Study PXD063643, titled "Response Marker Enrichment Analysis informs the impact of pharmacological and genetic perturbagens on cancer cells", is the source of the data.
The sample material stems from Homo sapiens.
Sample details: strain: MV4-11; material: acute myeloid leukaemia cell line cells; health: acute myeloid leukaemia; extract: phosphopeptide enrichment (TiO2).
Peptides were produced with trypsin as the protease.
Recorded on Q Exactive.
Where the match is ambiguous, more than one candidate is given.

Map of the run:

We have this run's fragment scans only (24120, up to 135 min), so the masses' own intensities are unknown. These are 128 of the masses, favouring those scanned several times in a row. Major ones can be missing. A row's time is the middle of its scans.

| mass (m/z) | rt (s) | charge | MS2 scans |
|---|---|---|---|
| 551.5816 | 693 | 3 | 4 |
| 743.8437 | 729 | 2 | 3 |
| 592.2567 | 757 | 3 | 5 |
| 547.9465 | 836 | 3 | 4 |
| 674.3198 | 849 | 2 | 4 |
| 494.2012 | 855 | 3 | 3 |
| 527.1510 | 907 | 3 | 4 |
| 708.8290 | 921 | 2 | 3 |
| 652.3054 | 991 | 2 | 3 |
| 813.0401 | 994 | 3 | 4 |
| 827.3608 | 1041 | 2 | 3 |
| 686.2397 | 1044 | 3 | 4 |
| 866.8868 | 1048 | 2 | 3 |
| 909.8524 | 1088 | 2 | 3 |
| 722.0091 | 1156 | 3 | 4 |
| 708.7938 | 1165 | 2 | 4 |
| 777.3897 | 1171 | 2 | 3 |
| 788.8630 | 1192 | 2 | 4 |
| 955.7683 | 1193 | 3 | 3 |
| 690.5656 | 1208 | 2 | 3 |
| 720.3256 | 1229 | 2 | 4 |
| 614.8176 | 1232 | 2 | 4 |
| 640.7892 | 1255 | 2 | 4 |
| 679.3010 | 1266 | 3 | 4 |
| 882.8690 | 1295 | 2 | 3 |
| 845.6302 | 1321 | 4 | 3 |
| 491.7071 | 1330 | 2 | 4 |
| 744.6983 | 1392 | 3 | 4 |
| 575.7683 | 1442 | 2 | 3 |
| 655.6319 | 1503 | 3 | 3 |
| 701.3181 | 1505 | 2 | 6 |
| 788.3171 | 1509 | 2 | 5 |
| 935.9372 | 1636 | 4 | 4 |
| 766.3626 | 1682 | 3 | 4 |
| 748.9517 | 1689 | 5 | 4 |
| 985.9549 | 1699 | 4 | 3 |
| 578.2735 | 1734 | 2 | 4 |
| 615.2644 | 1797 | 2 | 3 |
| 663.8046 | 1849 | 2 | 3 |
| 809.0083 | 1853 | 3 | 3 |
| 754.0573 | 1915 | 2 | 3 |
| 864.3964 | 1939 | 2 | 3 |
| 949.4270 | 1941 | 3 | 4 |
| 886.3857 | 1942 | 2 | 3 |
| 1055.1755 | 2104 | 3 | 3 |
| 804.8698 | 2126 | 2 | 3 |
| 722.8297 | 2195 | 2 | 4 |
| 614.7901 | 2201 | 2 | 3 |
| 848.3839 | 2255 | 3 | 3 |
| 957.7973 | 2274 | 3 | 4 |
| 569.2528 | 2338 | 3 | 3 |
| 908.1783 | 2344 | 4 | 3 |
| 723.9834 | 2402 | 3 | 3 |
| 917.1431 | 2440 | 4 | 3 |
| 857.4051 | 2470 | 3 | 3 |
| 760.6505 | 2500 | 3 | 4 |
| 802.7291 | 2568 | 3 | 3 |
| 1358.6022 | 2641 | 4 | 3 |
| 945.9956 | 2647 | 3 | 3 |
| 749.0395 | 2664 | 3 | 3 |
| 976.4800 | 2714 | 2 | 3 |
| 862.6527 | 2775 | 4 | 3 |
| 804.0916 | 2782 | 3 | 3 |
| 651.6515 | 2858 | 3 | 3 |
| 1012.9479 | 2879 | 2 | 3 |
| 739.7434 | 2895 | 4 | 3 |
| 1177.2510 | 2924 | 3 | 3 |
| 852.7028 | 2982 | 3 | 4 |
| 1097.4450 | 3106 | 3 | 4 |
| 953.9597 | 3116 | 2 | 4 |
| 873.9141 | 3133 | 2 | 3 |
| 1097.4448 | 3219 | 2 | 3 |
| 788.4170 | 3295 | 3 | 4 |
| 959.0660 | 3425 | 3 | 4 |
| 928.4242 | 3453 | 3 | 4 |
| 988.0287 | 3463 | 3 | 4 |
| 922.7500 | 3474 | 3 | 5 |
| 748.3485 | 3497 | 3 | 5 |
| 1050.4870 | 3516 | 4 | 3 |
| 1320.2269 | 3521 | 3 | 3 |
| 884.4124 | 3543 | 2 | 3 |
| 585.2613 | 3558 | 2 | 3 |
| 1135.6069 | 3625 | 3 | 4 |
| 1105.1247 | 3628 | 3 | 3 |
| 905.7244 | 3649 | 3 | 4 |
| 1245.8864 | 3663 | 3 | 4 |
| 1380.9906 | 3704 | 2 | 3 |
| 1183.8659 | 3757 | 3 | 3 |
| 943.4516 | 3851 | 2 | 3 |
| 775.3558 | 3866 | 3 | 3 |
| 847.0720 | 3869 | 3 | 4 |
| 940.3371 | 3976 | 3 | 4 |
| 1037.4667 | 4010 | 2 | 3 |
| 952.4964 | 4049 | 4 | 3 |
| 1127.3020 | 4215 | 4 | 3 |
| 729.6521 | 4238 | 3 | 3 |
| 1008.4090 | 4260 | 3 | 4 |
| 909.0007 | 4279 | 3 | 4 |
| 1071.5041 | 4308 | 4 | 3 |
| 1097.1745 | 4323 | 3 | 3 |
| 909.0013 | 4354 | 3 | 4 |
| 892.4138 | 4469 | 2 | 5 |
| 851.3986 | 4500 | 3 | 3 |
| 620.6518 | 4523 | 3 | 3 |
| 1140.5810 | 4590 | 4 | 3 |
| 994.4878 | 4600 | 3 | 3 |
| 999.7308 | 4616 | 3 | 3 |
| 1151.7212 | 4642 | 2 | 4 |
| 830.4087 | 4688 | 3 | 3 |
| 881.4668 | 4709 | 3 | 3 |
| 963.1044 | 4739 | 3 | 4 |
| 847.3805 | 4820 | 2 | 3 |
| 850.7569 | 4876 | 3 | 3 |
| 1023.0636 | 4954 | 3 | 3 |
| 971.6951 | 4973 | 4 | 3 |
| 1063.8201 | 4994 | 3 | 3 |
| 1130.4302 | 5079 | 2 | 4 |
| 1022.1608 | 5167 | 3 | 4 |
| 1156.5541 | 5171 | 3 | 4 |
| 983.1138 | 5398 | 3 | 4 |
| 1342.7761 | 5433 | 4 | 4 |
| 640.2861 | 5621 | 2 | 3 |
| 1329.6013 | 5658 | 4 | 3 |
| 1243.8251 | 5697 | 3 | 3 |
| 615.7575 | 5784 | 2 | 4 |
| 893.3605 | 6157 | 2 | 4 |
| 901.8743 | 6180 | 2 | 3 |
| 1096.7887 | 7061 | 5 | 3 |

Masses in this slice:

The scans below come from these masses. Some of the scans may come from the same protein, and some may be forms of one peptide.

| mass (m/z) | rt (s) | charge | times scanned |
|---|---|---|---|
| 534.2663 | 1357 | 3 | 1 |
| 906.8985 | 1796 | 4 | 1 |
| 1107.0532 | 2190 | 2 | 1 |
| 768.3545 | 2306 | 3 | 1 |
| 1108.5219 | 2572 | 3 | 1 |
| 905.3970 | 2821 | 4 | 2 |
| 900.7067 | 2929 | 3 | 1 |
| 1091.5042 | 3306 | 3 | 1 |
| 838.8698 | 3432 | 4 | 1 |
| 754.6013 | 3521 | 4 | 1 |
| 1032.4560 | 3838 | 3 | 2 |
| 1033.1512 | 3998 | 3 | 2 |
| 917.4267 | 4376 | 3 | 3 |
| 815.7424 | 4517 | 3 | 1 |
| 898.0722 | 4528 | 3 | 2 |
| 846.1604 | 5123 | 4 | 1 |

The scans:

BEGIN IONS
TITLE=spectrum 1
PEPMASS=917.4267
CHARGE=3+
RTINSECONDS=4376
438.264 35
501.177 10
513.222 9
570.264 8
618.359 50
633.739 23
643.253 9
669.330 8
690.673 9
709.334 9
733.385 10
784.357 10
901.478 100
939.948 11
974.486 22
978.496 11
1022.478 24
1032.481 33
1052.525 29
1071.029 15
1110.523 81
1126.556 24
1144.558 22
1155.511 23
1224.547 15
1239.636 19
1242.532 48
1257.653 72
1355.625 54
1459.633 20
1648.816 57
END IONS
Annotation: 618.359 -> y5 | 733.385 -> y6 +D | 901.478 -> y8 +PA | 1155.511 -> y10 +SS[+79.9663] | 1242.532 -> y11 +S | 1355.625 -> y12 +L | 1032.481 -> y18²⁺ | 1110.523 -> y20²⁺ +GV | 1144.558 -> y11-H3PO4 | 1257.653 -> y12-H3PO4 | 1648.816 -> y15-H3PO4 | 669.330 -> b8-H2O
Likeliest peptide: SESGGLGVSMVEYVLSSS[+79.9663]PADKLDSR
Certainty: 0.85
Alternative assignments: SESGGLGVSMVEYVLSS[+79.9663]SPADKLDSR (prob. 0.05)
The fragments leave the site open.
Source protein: Pumilio homolog 2 (PUM2, Q8TB72)

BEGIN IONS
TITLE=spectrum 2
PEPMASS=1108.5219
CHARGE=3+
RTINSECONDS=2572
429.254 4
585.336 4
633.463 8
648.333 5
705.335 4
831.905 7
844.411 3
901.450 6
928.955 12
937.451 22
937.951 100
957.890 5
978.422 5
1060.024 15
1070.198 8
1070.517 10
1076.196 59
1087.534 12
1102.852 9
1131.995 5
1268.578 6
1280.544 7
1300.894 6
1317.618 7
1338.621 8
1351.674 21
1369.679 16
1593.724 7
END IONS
Annotation: 901.450 -> y11 | 1087.534 -> y12 +W | 937.451 -> y20²⁺ | 429.254 -> b4 | 585.336 -> b6 +GV | 1070.517 -> y12-NH3 | 1351.674 -> b14-H3PO4 | 937.951 -> y20²⁺ M+1
Likeliest peptide: KKGDGVLDS[+79.9663]PDSGLPPSPSPSHWGLAAGGGGGER with an M+1 precursor
Certainty: 0.40
Alternative assignments: KKGDGVLDSPDS[+79.9663]GLPPSPSPSHWGLAAGGGGGER with an M+1 precursor (prob. 0.10); anything else (prob. 0.50)
The fragments leave the site open.
Source protein: Refilin-B (RFLNB, Q8N5W9), if the peptide is right

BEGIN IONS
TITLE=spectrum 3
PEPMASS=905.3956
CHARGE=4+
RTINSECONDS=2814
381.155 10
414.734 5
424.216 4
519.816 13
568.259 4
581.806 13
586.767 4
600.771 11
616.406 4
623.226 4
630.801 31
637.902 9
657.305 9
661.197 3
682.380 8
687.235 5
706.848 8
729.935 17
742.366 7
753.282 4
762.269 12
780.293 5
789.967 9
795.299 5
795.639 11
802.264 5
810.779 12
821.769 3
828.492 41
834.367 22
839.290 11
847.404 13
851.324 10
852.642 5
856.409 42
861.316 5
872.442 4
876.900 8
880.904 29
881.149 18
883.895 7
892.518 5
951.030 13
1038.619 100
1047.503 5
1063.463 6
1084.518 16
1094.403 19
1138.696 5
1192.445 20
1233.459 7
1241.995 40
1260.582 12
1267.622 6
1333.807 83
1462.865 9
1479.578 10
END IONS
Annotation: 616.406 -> y5 | 828.492 -> y7 +PD | 1038.619 -> y9 +PL | 519.816 -> y9²⁺ | 1333.807 -> y12 +PVV | 1462.865 -> y13 +E | 951.030 -> y17²⁺ | 381.155 -> b3 +NHE | 687.235 -> b13²⁺ | 802.264 -> b15²⁺ +DD | 780.293 -> b8-H3PO4 | 851.324 -> b9-H3PO4 | 753.282 -> b15-H3PO4²⁺ | 810.779 -> b16-H3PO4²⁺ | 839.290 -> b17-H3PO4²⁺ | 1094.403 -> b21-H3PO4²⁺ | 1192.445 -> b23-H3PO4²⁺ | 1241.995 -> b24-H3PO4²⁺ | 880.904 -> parent-H3PO4⁴⁺ | 682.380 -> int. PDKIEV | 881.149 -> parent-H3PO4⁴⁺ M+1
Likeliest peptide: NHETDGGS[+79.9663]AHGDDDDDGPHFEPVVPLPDKIEVK
Certainty: 0.45
Alternative assignments: NHET[+79.9663]DGGSAHGDDDDDGPHFEPVVPLPDKIEVK (prob. 0.40)
The fragments leave the site open.
Source protein: E3 SUMO-protein ligase RanBP2 (RANBP2, P49792)

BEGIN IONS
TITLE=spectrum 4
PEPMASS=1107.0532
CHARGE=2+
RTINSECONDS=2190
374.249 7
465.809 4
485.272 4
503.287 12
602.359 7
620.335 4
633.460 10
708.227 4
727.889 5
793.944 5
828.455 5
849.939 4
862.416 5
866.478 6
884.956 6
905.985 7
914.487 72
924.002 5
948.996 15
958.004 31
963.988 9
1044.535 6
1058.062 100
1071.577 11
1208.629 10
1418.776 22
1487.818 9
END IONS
Annotation: 503.287 -> y4 | 602.359 -> y5 +V | 1071.577 -> y10 | 1208.629 -> y11 +H | 1418.776 -> y13 +PI | 485.272 -> y4-H2O | 1487.818 -> y14-H3PO4 | 793.944 -> y15-H3PO4²⁺ | 914.487 -> y18-H3PO4²⁺ | 958.004 -> y19-H3PO4²⁺ | 1044.535 -> b11-H3PO4 | 1058.062 -> parent-H3PO4²⁺
Likeliest peptide: TVSPGSVS[+79.9663]PIHGQGQVVENLK
Certainty: 0.80
Alternative assignments: TVSPGS[+79.9663]VSPIHGQGQVVENLK (prob. 0.05)
The fragments leave the site open.
Source protein: Intersectin-2 (ITSN2, Q9NZM3)

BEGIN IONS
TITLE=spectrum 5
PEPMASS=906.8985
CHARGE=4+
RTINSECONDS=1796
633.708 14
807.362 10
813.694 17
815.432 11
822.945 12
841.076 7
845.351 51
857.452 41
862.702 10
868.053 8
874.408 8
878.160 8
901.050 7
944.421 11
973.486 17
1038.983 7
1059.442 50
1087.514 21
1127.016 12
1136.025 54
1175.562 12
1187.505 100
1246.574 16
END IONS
Annotation: 815.432 -> y7 | 973.486 -> y9 +GT | 1175.562 -> y11 +SD | 1246.574 -> y12 +A | 1038.983 -> y20²⁺ | 1087.514 -> y21²⁺ +P | 845.351 -> b7 | 944.421 -> b8 +V | 1059.442 -> b9 +D | 1187.505 -> b10 +Q
Likeliest peptide: REESPMDVDQPS[+79.9663]PSAQDTQSIASDGTPQGEKEK
Certainty: 0.80
Alternative assignments: anything else (prob. 0.20)
Source protein: E3 ubiquitin-protein ligase HUWE1 (HUWE1, Q7Z6Z7), if the peptide is right

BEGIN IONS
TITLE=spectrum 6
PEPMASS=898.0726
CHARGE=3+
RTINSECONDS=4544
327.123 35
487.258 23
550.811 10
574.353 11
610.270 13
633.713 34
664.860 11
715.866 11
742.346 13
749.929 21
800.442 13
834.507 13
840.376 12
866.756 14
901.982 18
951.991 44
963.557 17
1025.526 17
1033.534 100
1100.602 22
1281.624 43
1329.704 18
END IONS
Annotation: 574.353 -> y5 | 834.507 -> y7 +FL | 963.557 -> y8 +E | 1100.602 -> y9 +H | 550.811 -> y9²⁺ | 664.860 -> y11²⁺ +DL | 749.929 -> y13²⁺ +GI | 800.442 -> y14²⁺ +T | 951.991 -> y17²⁺ +TDS | 1033.534 -> y18²⁺ +Y
Likeliest peptide: DSS[+79.9663]QEYTDSTGIDLHEFLVNTLK
Certainty: 0.45
Alternative assignments: DS[+79.9663]SQEYTDSTGIDLHEFLVNTLK (prob. 0.40)
The fragments leave the site open.
Source protein: R3H domain-containing protein 2 (R3HDM2, Q9Y2K5) (or a close relative)

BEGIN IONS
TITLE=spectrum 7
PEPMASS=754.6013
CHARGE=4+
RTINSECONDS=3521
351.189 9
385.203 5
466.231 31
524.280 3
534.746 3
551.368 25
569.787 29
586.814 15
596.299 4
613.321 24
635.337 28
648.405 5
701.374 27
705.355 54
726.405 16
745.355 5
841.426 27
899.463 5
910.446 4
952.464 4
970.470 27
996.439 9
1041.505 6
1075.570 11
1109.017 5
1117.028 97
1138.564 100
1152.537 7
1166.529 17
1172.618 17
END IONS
Annotation: 613.321 -> y5 | 726.405 -> y6 +L | 841.426 -> y7 +D | 970.470 -> y8 +E | 1041.505 -> y9 +A | 1138.564 -> y10 +P | 569.787 -> y10²⁺ | 351.189 -> y3-H2O | 952.464 -> y8-H2O | 1117.028 -> y20-H3PO4²⁺ | 1152.537 -> y21-H3PO4²⁺ | 596.299 -> b7-H2O
Likeliest peptide: GSALGDLAPSRPPSFS[+79.9663]PC[+57.0215]PAEDLFPGHR
Certainty: 0.60
Alternative assignments: GSALGDLAPS[+79.9663]RPPSFSPC[+57.0215]PAEDLFPGHR (prob. 0.15); GSALGDLAPSRPPS[+79.9663]FSPC[+57.0215]PAEDLFPGHR (prob. 0.10)
The fragments leave the site open.
Source protein: Leucine-rich repeat and calponin homology domain-containing protein 4 (LRCH4, O75427)

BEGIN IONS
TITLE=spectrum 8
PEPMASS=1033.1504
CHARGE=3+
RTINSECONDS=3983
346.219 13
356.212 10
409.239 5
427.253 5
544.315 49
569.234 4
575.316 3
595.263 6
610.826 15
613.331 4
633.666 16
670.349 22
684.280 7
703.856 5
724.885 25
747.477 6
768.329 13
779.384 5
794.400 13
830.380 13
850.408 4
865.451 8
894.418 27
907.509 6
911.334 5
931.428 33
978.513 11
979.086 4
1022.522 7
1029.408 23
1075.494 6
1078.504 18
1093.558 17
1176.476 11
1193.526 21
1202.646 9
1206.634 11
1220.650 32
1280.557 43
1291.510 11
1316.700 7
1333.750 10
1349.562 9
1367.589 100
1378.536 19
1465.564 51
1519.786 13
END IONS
Annotation: 544.315 -> y6 | 768.329 -> y8 +GS[+79.9663] | 1029.408 -> y10 +TC[+57.0215] | 1176.476 -> y11 +F | 1291.510 -> y12 +D | 1378.536 -> y13 +S | 1465.564 -> y14 +S | 356.212 -> b3 +ELL | 427.253 -> b4 +A | 575.316 -> b11²⁺ | 1220.650 -> b12 +A | 610.826 -> b12²⁺ | 1333.750 -> b13 +I | 724.885 -> b14²⁺ +D | 1519.786 -> b15 +A | 613.331 -> y7-H3PO4 | 670.349 -> y8-H3PO4 | 830.380 -> y9-H3PO4 | 911.334 -> y9-NH3 | 931.428 -> y10-H3PO4 | 1078.504 -> y11-H3PO4 | 1193.526 -> y12-H3PO4 | 1280.557 -> y13-H3PO4 | 1367.589 -> y14-H3PO4 | 409.239 -> b4-H2O | 747.477 -> b7-H2O | 1202.646 -> b12-H2O | 1316.700 -> b13-NH3
Likeliest peptide: ELLAKPIGPDDAIDALSSDFTC[+57.0215]GS[+79.9663]PTAAGK
Certainty: 0.99
Alternative assignments: none close
Source protein: Isoform 5 of Calpastatin (CAST, P20810-5) (or a close relative)

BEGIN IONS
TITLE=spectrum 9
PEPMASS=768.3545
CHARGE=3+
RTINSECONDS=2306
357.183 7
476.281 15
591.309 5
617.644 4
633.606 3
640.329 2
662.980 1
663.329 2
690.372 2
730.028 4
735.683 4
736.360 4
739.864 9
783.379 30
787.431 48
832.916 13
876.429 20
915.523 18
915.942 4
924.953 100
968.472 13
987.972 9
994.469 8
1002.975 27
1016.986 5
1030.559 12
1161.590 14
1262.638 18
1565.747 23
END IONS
Annotation: 476.281 -> y4 | 591.309 -> y5 +D | 690.372 -> y6 +V | 787.431 -> y7 +P | 915.523 -> y8 +K | 1030.559 -> y9 +D | 1161.590 -> y10 +M | 1262.638 -> y11 +T | 739.864 -> y13²⁺ +SE | 1565.747 -> y14 +S | 783.379 -> y14²⁺ | 832.916 -> y15²⁺ +V | 876.429 -> y16²⁺ +S | 924.953 -> y17²⁺ +P | 968.472 -> y18²⁺ +S | 915.942 -> y17-H2O²⁺ | 1002.975 -> y19-H3PO4²⁺ | 357.183 -> b4-H3PO4 | 640.329 -> b7-H3PO4 | 735.683 -> parent-H3PO4³⁺
Likeliest peptide: SIS[+79.9663]SPSVSSETMDKPVDLSTR
Certainty: 0.65
Alternative assignments: SISS[+79.9663]PSVSSETMDKPVDLSTR (prob. 0.25); S[+79.9663]ISSPSVSSETMDKPVDLSTR (prob. 0.10)
The fragments leave the site open.
Source protein: E3 SUMO-protein ligase RanBP2 (RANBP2, P49792)

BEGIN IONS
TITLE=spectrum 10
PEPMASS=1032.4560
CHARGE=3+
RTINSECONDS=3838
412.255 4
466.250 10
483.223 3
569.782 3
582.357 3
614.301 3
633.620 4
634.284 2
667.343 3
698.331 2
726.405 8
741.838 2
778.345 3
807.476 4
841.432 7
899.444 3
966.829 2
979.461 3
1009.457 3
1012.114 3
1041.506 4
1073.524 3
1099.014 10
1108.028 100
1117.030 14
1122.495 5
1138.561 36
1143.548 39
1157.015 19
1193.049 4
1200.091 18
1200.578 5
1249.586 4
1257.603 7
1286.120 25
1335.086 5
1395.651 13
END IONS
Annotation: 466.250 -> y4 | 726.405 -> y6 +LF | 841.432 -> y7 +D | 1041.506 -> y9 +AE | 1138.561 -> y10 +P | 569.782 -> y10²⁺ | 1395.651 -> y12 +PC[+57.0215] | 698.331 -> y12²⁺ | 1157.015 -> y20-H3PO4²⁺ | 1335.086 -> y24-H3PO4²⁺ | 483.223 -> b6-H2O | 667.343 -> b8-H2O | 1193.049 -> b23-H3PO4²⁺
Likeliest peptide: GSALGDLAPS[+79.9663]RPPSFS[+79.9663]PC[+57.0215]PAEDLFPGHR
Certainty: 0.25
Alternative assignments: GSALGDLAPS[+79.9663]RPPS[+79.9663]FSPC[+57.0215]PAEDLFPGHR (prob. 0.20); GSALGDLAPSRPPS[+79.9663]FS[+79.9663]PC[+57.0215]PAEDLFPGHR (prob. 0.15); GS[+79.9663]ALGDLAPSRPPSFS[+79.9663]PC[+57.0215]PAEDLFPGHR (prob. 0.10); anything else (prob. 0.30)
The fragments leave the site open.
Source protein: Leucine-rich repeat and calponin homology domain-containing protein 4 (LRCH4, O75427), if the peptide is right

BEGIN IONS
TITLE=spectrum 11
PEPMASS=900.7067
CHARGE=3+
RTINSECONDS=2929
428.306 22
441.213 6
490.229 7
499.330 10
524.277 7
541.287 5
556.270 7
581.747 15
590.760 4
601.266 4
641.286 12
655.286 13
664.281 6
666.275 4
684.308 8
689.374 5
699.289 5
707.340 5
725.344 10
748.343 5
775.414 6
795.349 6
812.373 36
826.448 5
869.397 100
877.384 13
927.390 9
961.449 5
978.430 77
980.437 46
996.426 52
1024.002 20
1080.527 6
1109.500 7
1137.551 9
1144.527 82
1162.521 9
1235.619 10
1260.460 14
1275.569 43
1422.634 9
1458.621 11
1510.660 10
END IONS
Annotation: 524.277 -> y4 | 725.344 -> y6 +SN | 812.373 -> y7 +S | 869.397 -> y8 +G | 1144.527 -> y10 +FQ | 1275.569 -> y11 +M | 1422.634 -> y12 +F | 684.308 -> b6 | 927.390 -> b8 +EN | 707.340 -> y6-H2O | 980.437 -> y9-NH3 | 490.229 -> y9-H2O²⁺ | 795.349 -> b7-H2O | 996.426 -> b9-H3PO4 | 1260.460 -> b11-H2O | 590.760 -> b11-H3PO4²⁺ | 664.281 -> b12-H3PO4²⁺ | 1458.621 -> b13-H3PO4
Likeliest peptide: FGHVDQENS[+79.9663]PSFMFQGSSNTEFK
Certainty: 0.90
Alternative assignments: none close
Source protein: E3 SUMO-protein ligase RanBP2 (RANBP2, P49792)

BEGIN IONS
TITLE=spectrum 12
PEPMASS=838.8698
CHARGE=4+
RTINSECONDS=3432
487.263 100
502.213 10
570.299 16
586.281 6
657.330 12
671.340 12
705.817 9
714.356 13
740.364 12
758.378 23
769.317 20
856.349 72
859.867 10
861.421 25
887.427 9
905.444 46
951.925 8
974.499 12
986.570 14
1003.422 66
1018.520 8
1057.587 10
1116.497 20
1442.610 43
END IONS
Annotation: 487.263 -> y5 | 769.317 -> y7 +TT[+79.9663] | 856.349 -> y8 +S | 1003.422 -> y9 +F | 502.213 -> y9²⁺ | 1116.497 -> y10 +L | 570.299 -> y6-H3PO4 | 671.340 -> y7-H3PO4 | 758.378 -> y8-H3PO4 | 905.444 -> y9-H3PO4 | 1018.520 -> y10-H3PO4 | 705.817 -> y14-H2O²⁺
Likeliest peptide: TVAISDAAQLPHDY[+79.9663]C[+57.0215]TTPGGTLFSTT[+79.9663]PGGTR
Certainty: 0.15
Alternative assignments: TVAISDAAQLPHDYC[+57.0215]TT[+79.9663]PGGTLFSTT[+79.9663]PGGTR (prob. 0.15); TVAIS[+79.9663]DAAQLPHDYC[+57.0215]TTPGGTLFSTT[+79.9663]PGGTR (prob. 0.10); T[+79.9663]VAISDAAQLPHDYC[+57.0215]TTPGGTLFSTT[+79.9663]PGGTR (prob. 0.10); anything else (prob. 0.50)
The fragments leave the site open.
Source protein: Eukaryotic translation initiation factor 4E-binding protein 2 (EIF4EBP2, Q13542), if the peptide is right

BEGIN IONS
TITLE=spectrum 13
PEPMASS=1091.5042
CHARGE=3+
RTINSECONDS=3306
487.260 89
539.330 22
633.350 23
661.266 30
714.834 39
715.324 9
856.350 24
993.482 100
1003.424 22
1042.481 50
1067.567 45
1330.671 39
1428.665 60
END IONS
Annotation: 487.260 -> y5 | 856.350 -> y8 +S[+79.9663]TT | 1003.424 -> y9 +F | 1428.665 -> y14 | 714.834 -> y14²⁺ | 1067.567 -> b11 | 1330.671 -> y14-H3PO4
Likeliest peptide: TVAISDAAQLPHDYC[+57.0215]TTPGGTLFS[+79.9663]TTPGGTR
Certainty: 0.35
Alternative assignments: TVAISDAAQLPHDYC[+57.0215]TTPGGTLFSTT[+79.9663]PGGTR (prob. 0.15); anything else (prob. 0.50)
The fragments leave the site open.
Source protein: Eukaryotic translation initiation factor 4E-binding protein 2 (EIF4EBP2, Q13542), if the peptide is right

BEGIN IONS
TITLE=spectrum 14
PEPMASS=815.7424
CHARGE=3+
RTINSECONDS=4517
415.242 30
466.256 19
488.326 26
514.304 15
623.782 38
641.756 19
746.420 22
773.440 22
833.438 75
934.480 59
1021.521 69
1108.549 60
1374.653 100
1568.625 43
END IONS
Annotation: 488.326 -> y4 | 833.438 -> y7 +SEE | 934.480 -> y8 +T | 1021.521 -> y9 +S | 1108.549 -> y10 +S
Likeliest peptide: SILTS[+79.9663]LLLNSSQSSTSEETVLR
Certainty: 0.20
Alternative assignments: S[+79.9663]ILTSLLLNSSQSSTSEETVLR (prob. 0.15); SILTSLLLNS[+79.9663]SQSSTSEETVLR (prob. 0.10); SILTSLLLNSS[+79.9663]QSSTSEETVLR (prob. 0.10); anything else (prob. 0.45)
The fragments leave the site open.
Source protein: Transcription intermediary factor 1-alpha (TRIM24, O15164), if the peptide is right

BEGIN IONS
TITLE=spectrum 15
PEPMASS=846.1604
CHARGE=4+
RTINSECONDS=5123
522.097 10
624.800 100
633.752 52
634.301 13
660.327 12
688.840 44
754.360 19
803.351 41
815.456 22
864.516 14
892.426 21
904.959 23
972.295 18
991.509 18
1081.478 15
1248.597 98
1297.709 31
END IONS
Annotation: 815.456 -> y7 | 803.351 -> y14²⁺ | 892.426 -> b11 | 991.509 -> b12 +V | 1248.597 -> b14 +QE | 660.327 -> y12-H3PO4²⁺ | 688.840 -> y13-H3PO4²⁺ | 754.360 -> y14-H3PO4²⁺ | 904.959 -> y17-H3PO4²⁺
Likeliest peptide: GPQGPGGGGINVQEILTSIMGS[+79.9663]PNSHPSEELLK with an M+1 precursor
Certainty: 0.70
Alternative assignments: GPQGPGGGGINVQEILTSIMGSPNS[+79.9663]HPSEELLK with an M+1 precursor (prob. 0.20)
The fragments leave the site open.
Source protein: Serine/threonine-protein phosphatase 1 regulatory subunit 10 (PPP1R10, Q96QC0)

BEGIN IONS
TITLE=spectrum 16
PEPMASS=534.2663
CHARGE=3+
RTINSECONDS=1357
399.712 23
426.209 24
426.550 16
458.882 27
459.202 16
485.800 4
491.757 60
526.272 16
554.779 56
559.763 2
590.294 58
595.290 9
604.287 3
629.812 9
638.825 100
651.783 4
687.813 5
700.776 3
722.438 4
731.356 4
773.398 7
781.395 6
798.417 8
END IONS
Annotation: 798.417 -> y7 | 399.712 -> y7²⁺ | 491.757 -> y9²⁺ +PS | 687.813 -> y13²⁺ | 781.395 -> y7-NH3 | 526.272 -> y10-H3PO4²⁺ | 554.779 -> y11-H3PO4²⁺ | 590.294 -> y12-H3PO4²⁺ | 638.825 -> y13-H3PO4²⁺
Likeliest peptide: LLPAGS[+79.9663]PSPGSERPR
Certainty: 0.90
Alternative assignments: none close
Source protein: Homeobox protein HMX2 (HMX2, A2RU54)

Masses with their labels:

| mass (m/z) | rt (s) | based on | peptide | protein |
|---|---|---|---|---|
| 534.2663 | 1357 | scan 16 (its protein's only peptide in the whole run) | LLPAGS[+79.9663]PSPGSERPR | HMX2 (rests on one peptide) |
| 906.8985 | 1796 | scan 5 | REESPMDVDQPS[+79.9663]PSAQDTQSIASDGTPQGEKEK (uncertain) | HUWE1, if the peptide is right |
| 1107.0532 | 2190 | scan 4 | TVSPGSVS[+79.9663]PIHGQGQVVENLK (site uncertain) | ITSN2 |
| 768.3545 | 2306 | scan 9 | SIS[+79.9663]SPSVSSETMDKPVDLSTR (site uncertain) | RANBP2 |
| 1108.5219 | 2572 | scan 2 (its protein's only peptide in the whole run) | KKGDGVLDS[+79.9663]PDSGLPPSPSPSHWGLAAGGGGGER with an M+1 precursor (only a guess) | RFLNB, if the peptide is right (rests on one peptide) |
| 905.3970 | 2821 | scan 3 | NHETDGGS[+79.9663]AHGDDDDDGPHFEPVVPLPDKIEVK (site uncertain) | RANBP2 |
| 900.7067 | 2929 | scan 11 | FGHVDQENS[+79.9663]PSFMFQGSSNTEFK | RANBP2 |
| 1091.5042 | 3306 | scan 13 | TVAISDAAQLPHDYC[+57.0215]TTPGGTLFS[+79.9663]TTPGGTR (only a guess) | EIF4EBP2, if the peptide is right |
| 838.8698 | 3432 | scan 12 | TVAISDAAQLPHDY[+79.9663]C[+57.0215]TTPGGTLFSTT[+79.9663]PGGTR (only a guess) | EIF4EBP2, if the peptide is right |
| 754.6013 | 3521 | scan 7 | GSALGDLAPSRPPSFS[+79.9663]PC[+57.0215]PAEDLFPGHR (site uncertain) | LRCH4 |
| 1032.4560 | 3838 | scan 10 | GSALGDLAPS[+79.9663]RPPSFS[+79.9663]PC[+57.0215]PAEDLFPGHR (only a guess) | LRCH4, if the peptide is right |
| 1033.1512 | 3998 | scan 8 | ELLAKPIGPDDAIDALSSDFTC[+57.0215]GS[+79.9663]PTAAGK | CAST (or a close relative) |
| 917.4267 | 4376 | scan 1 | SESGGLGVSMVEYVLSSS[+79.9663]PADKLDSR (site uncertain) | PUM2 |
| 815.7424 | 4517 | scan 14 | SILTS[+79.9663]LLLNSSQSSTSEETVLR (only a guess) | TRIM24, if the peptide is right |
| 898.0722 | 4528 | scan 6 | DSS[+79.9663]QEYTDSTGIDLHEFLVNTLK (site uncertain) | R3HDM2 (or a close relative) |
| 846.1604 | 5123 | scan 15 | GPQGPGGGGINVQEILTSIMGS[+79.9663]PNSHPSEELLK with an M+1 precursor (site uncertain) | PPP1R10 |

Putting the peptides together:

- Scans 3, 9 and 11: 3 peptides of E3 SUMO-protein ligase RanBP2 (RANBP2, P49792). These scans cover residues 1153-1185, 1861-1883 and 2802-2822 of its 3224 residues.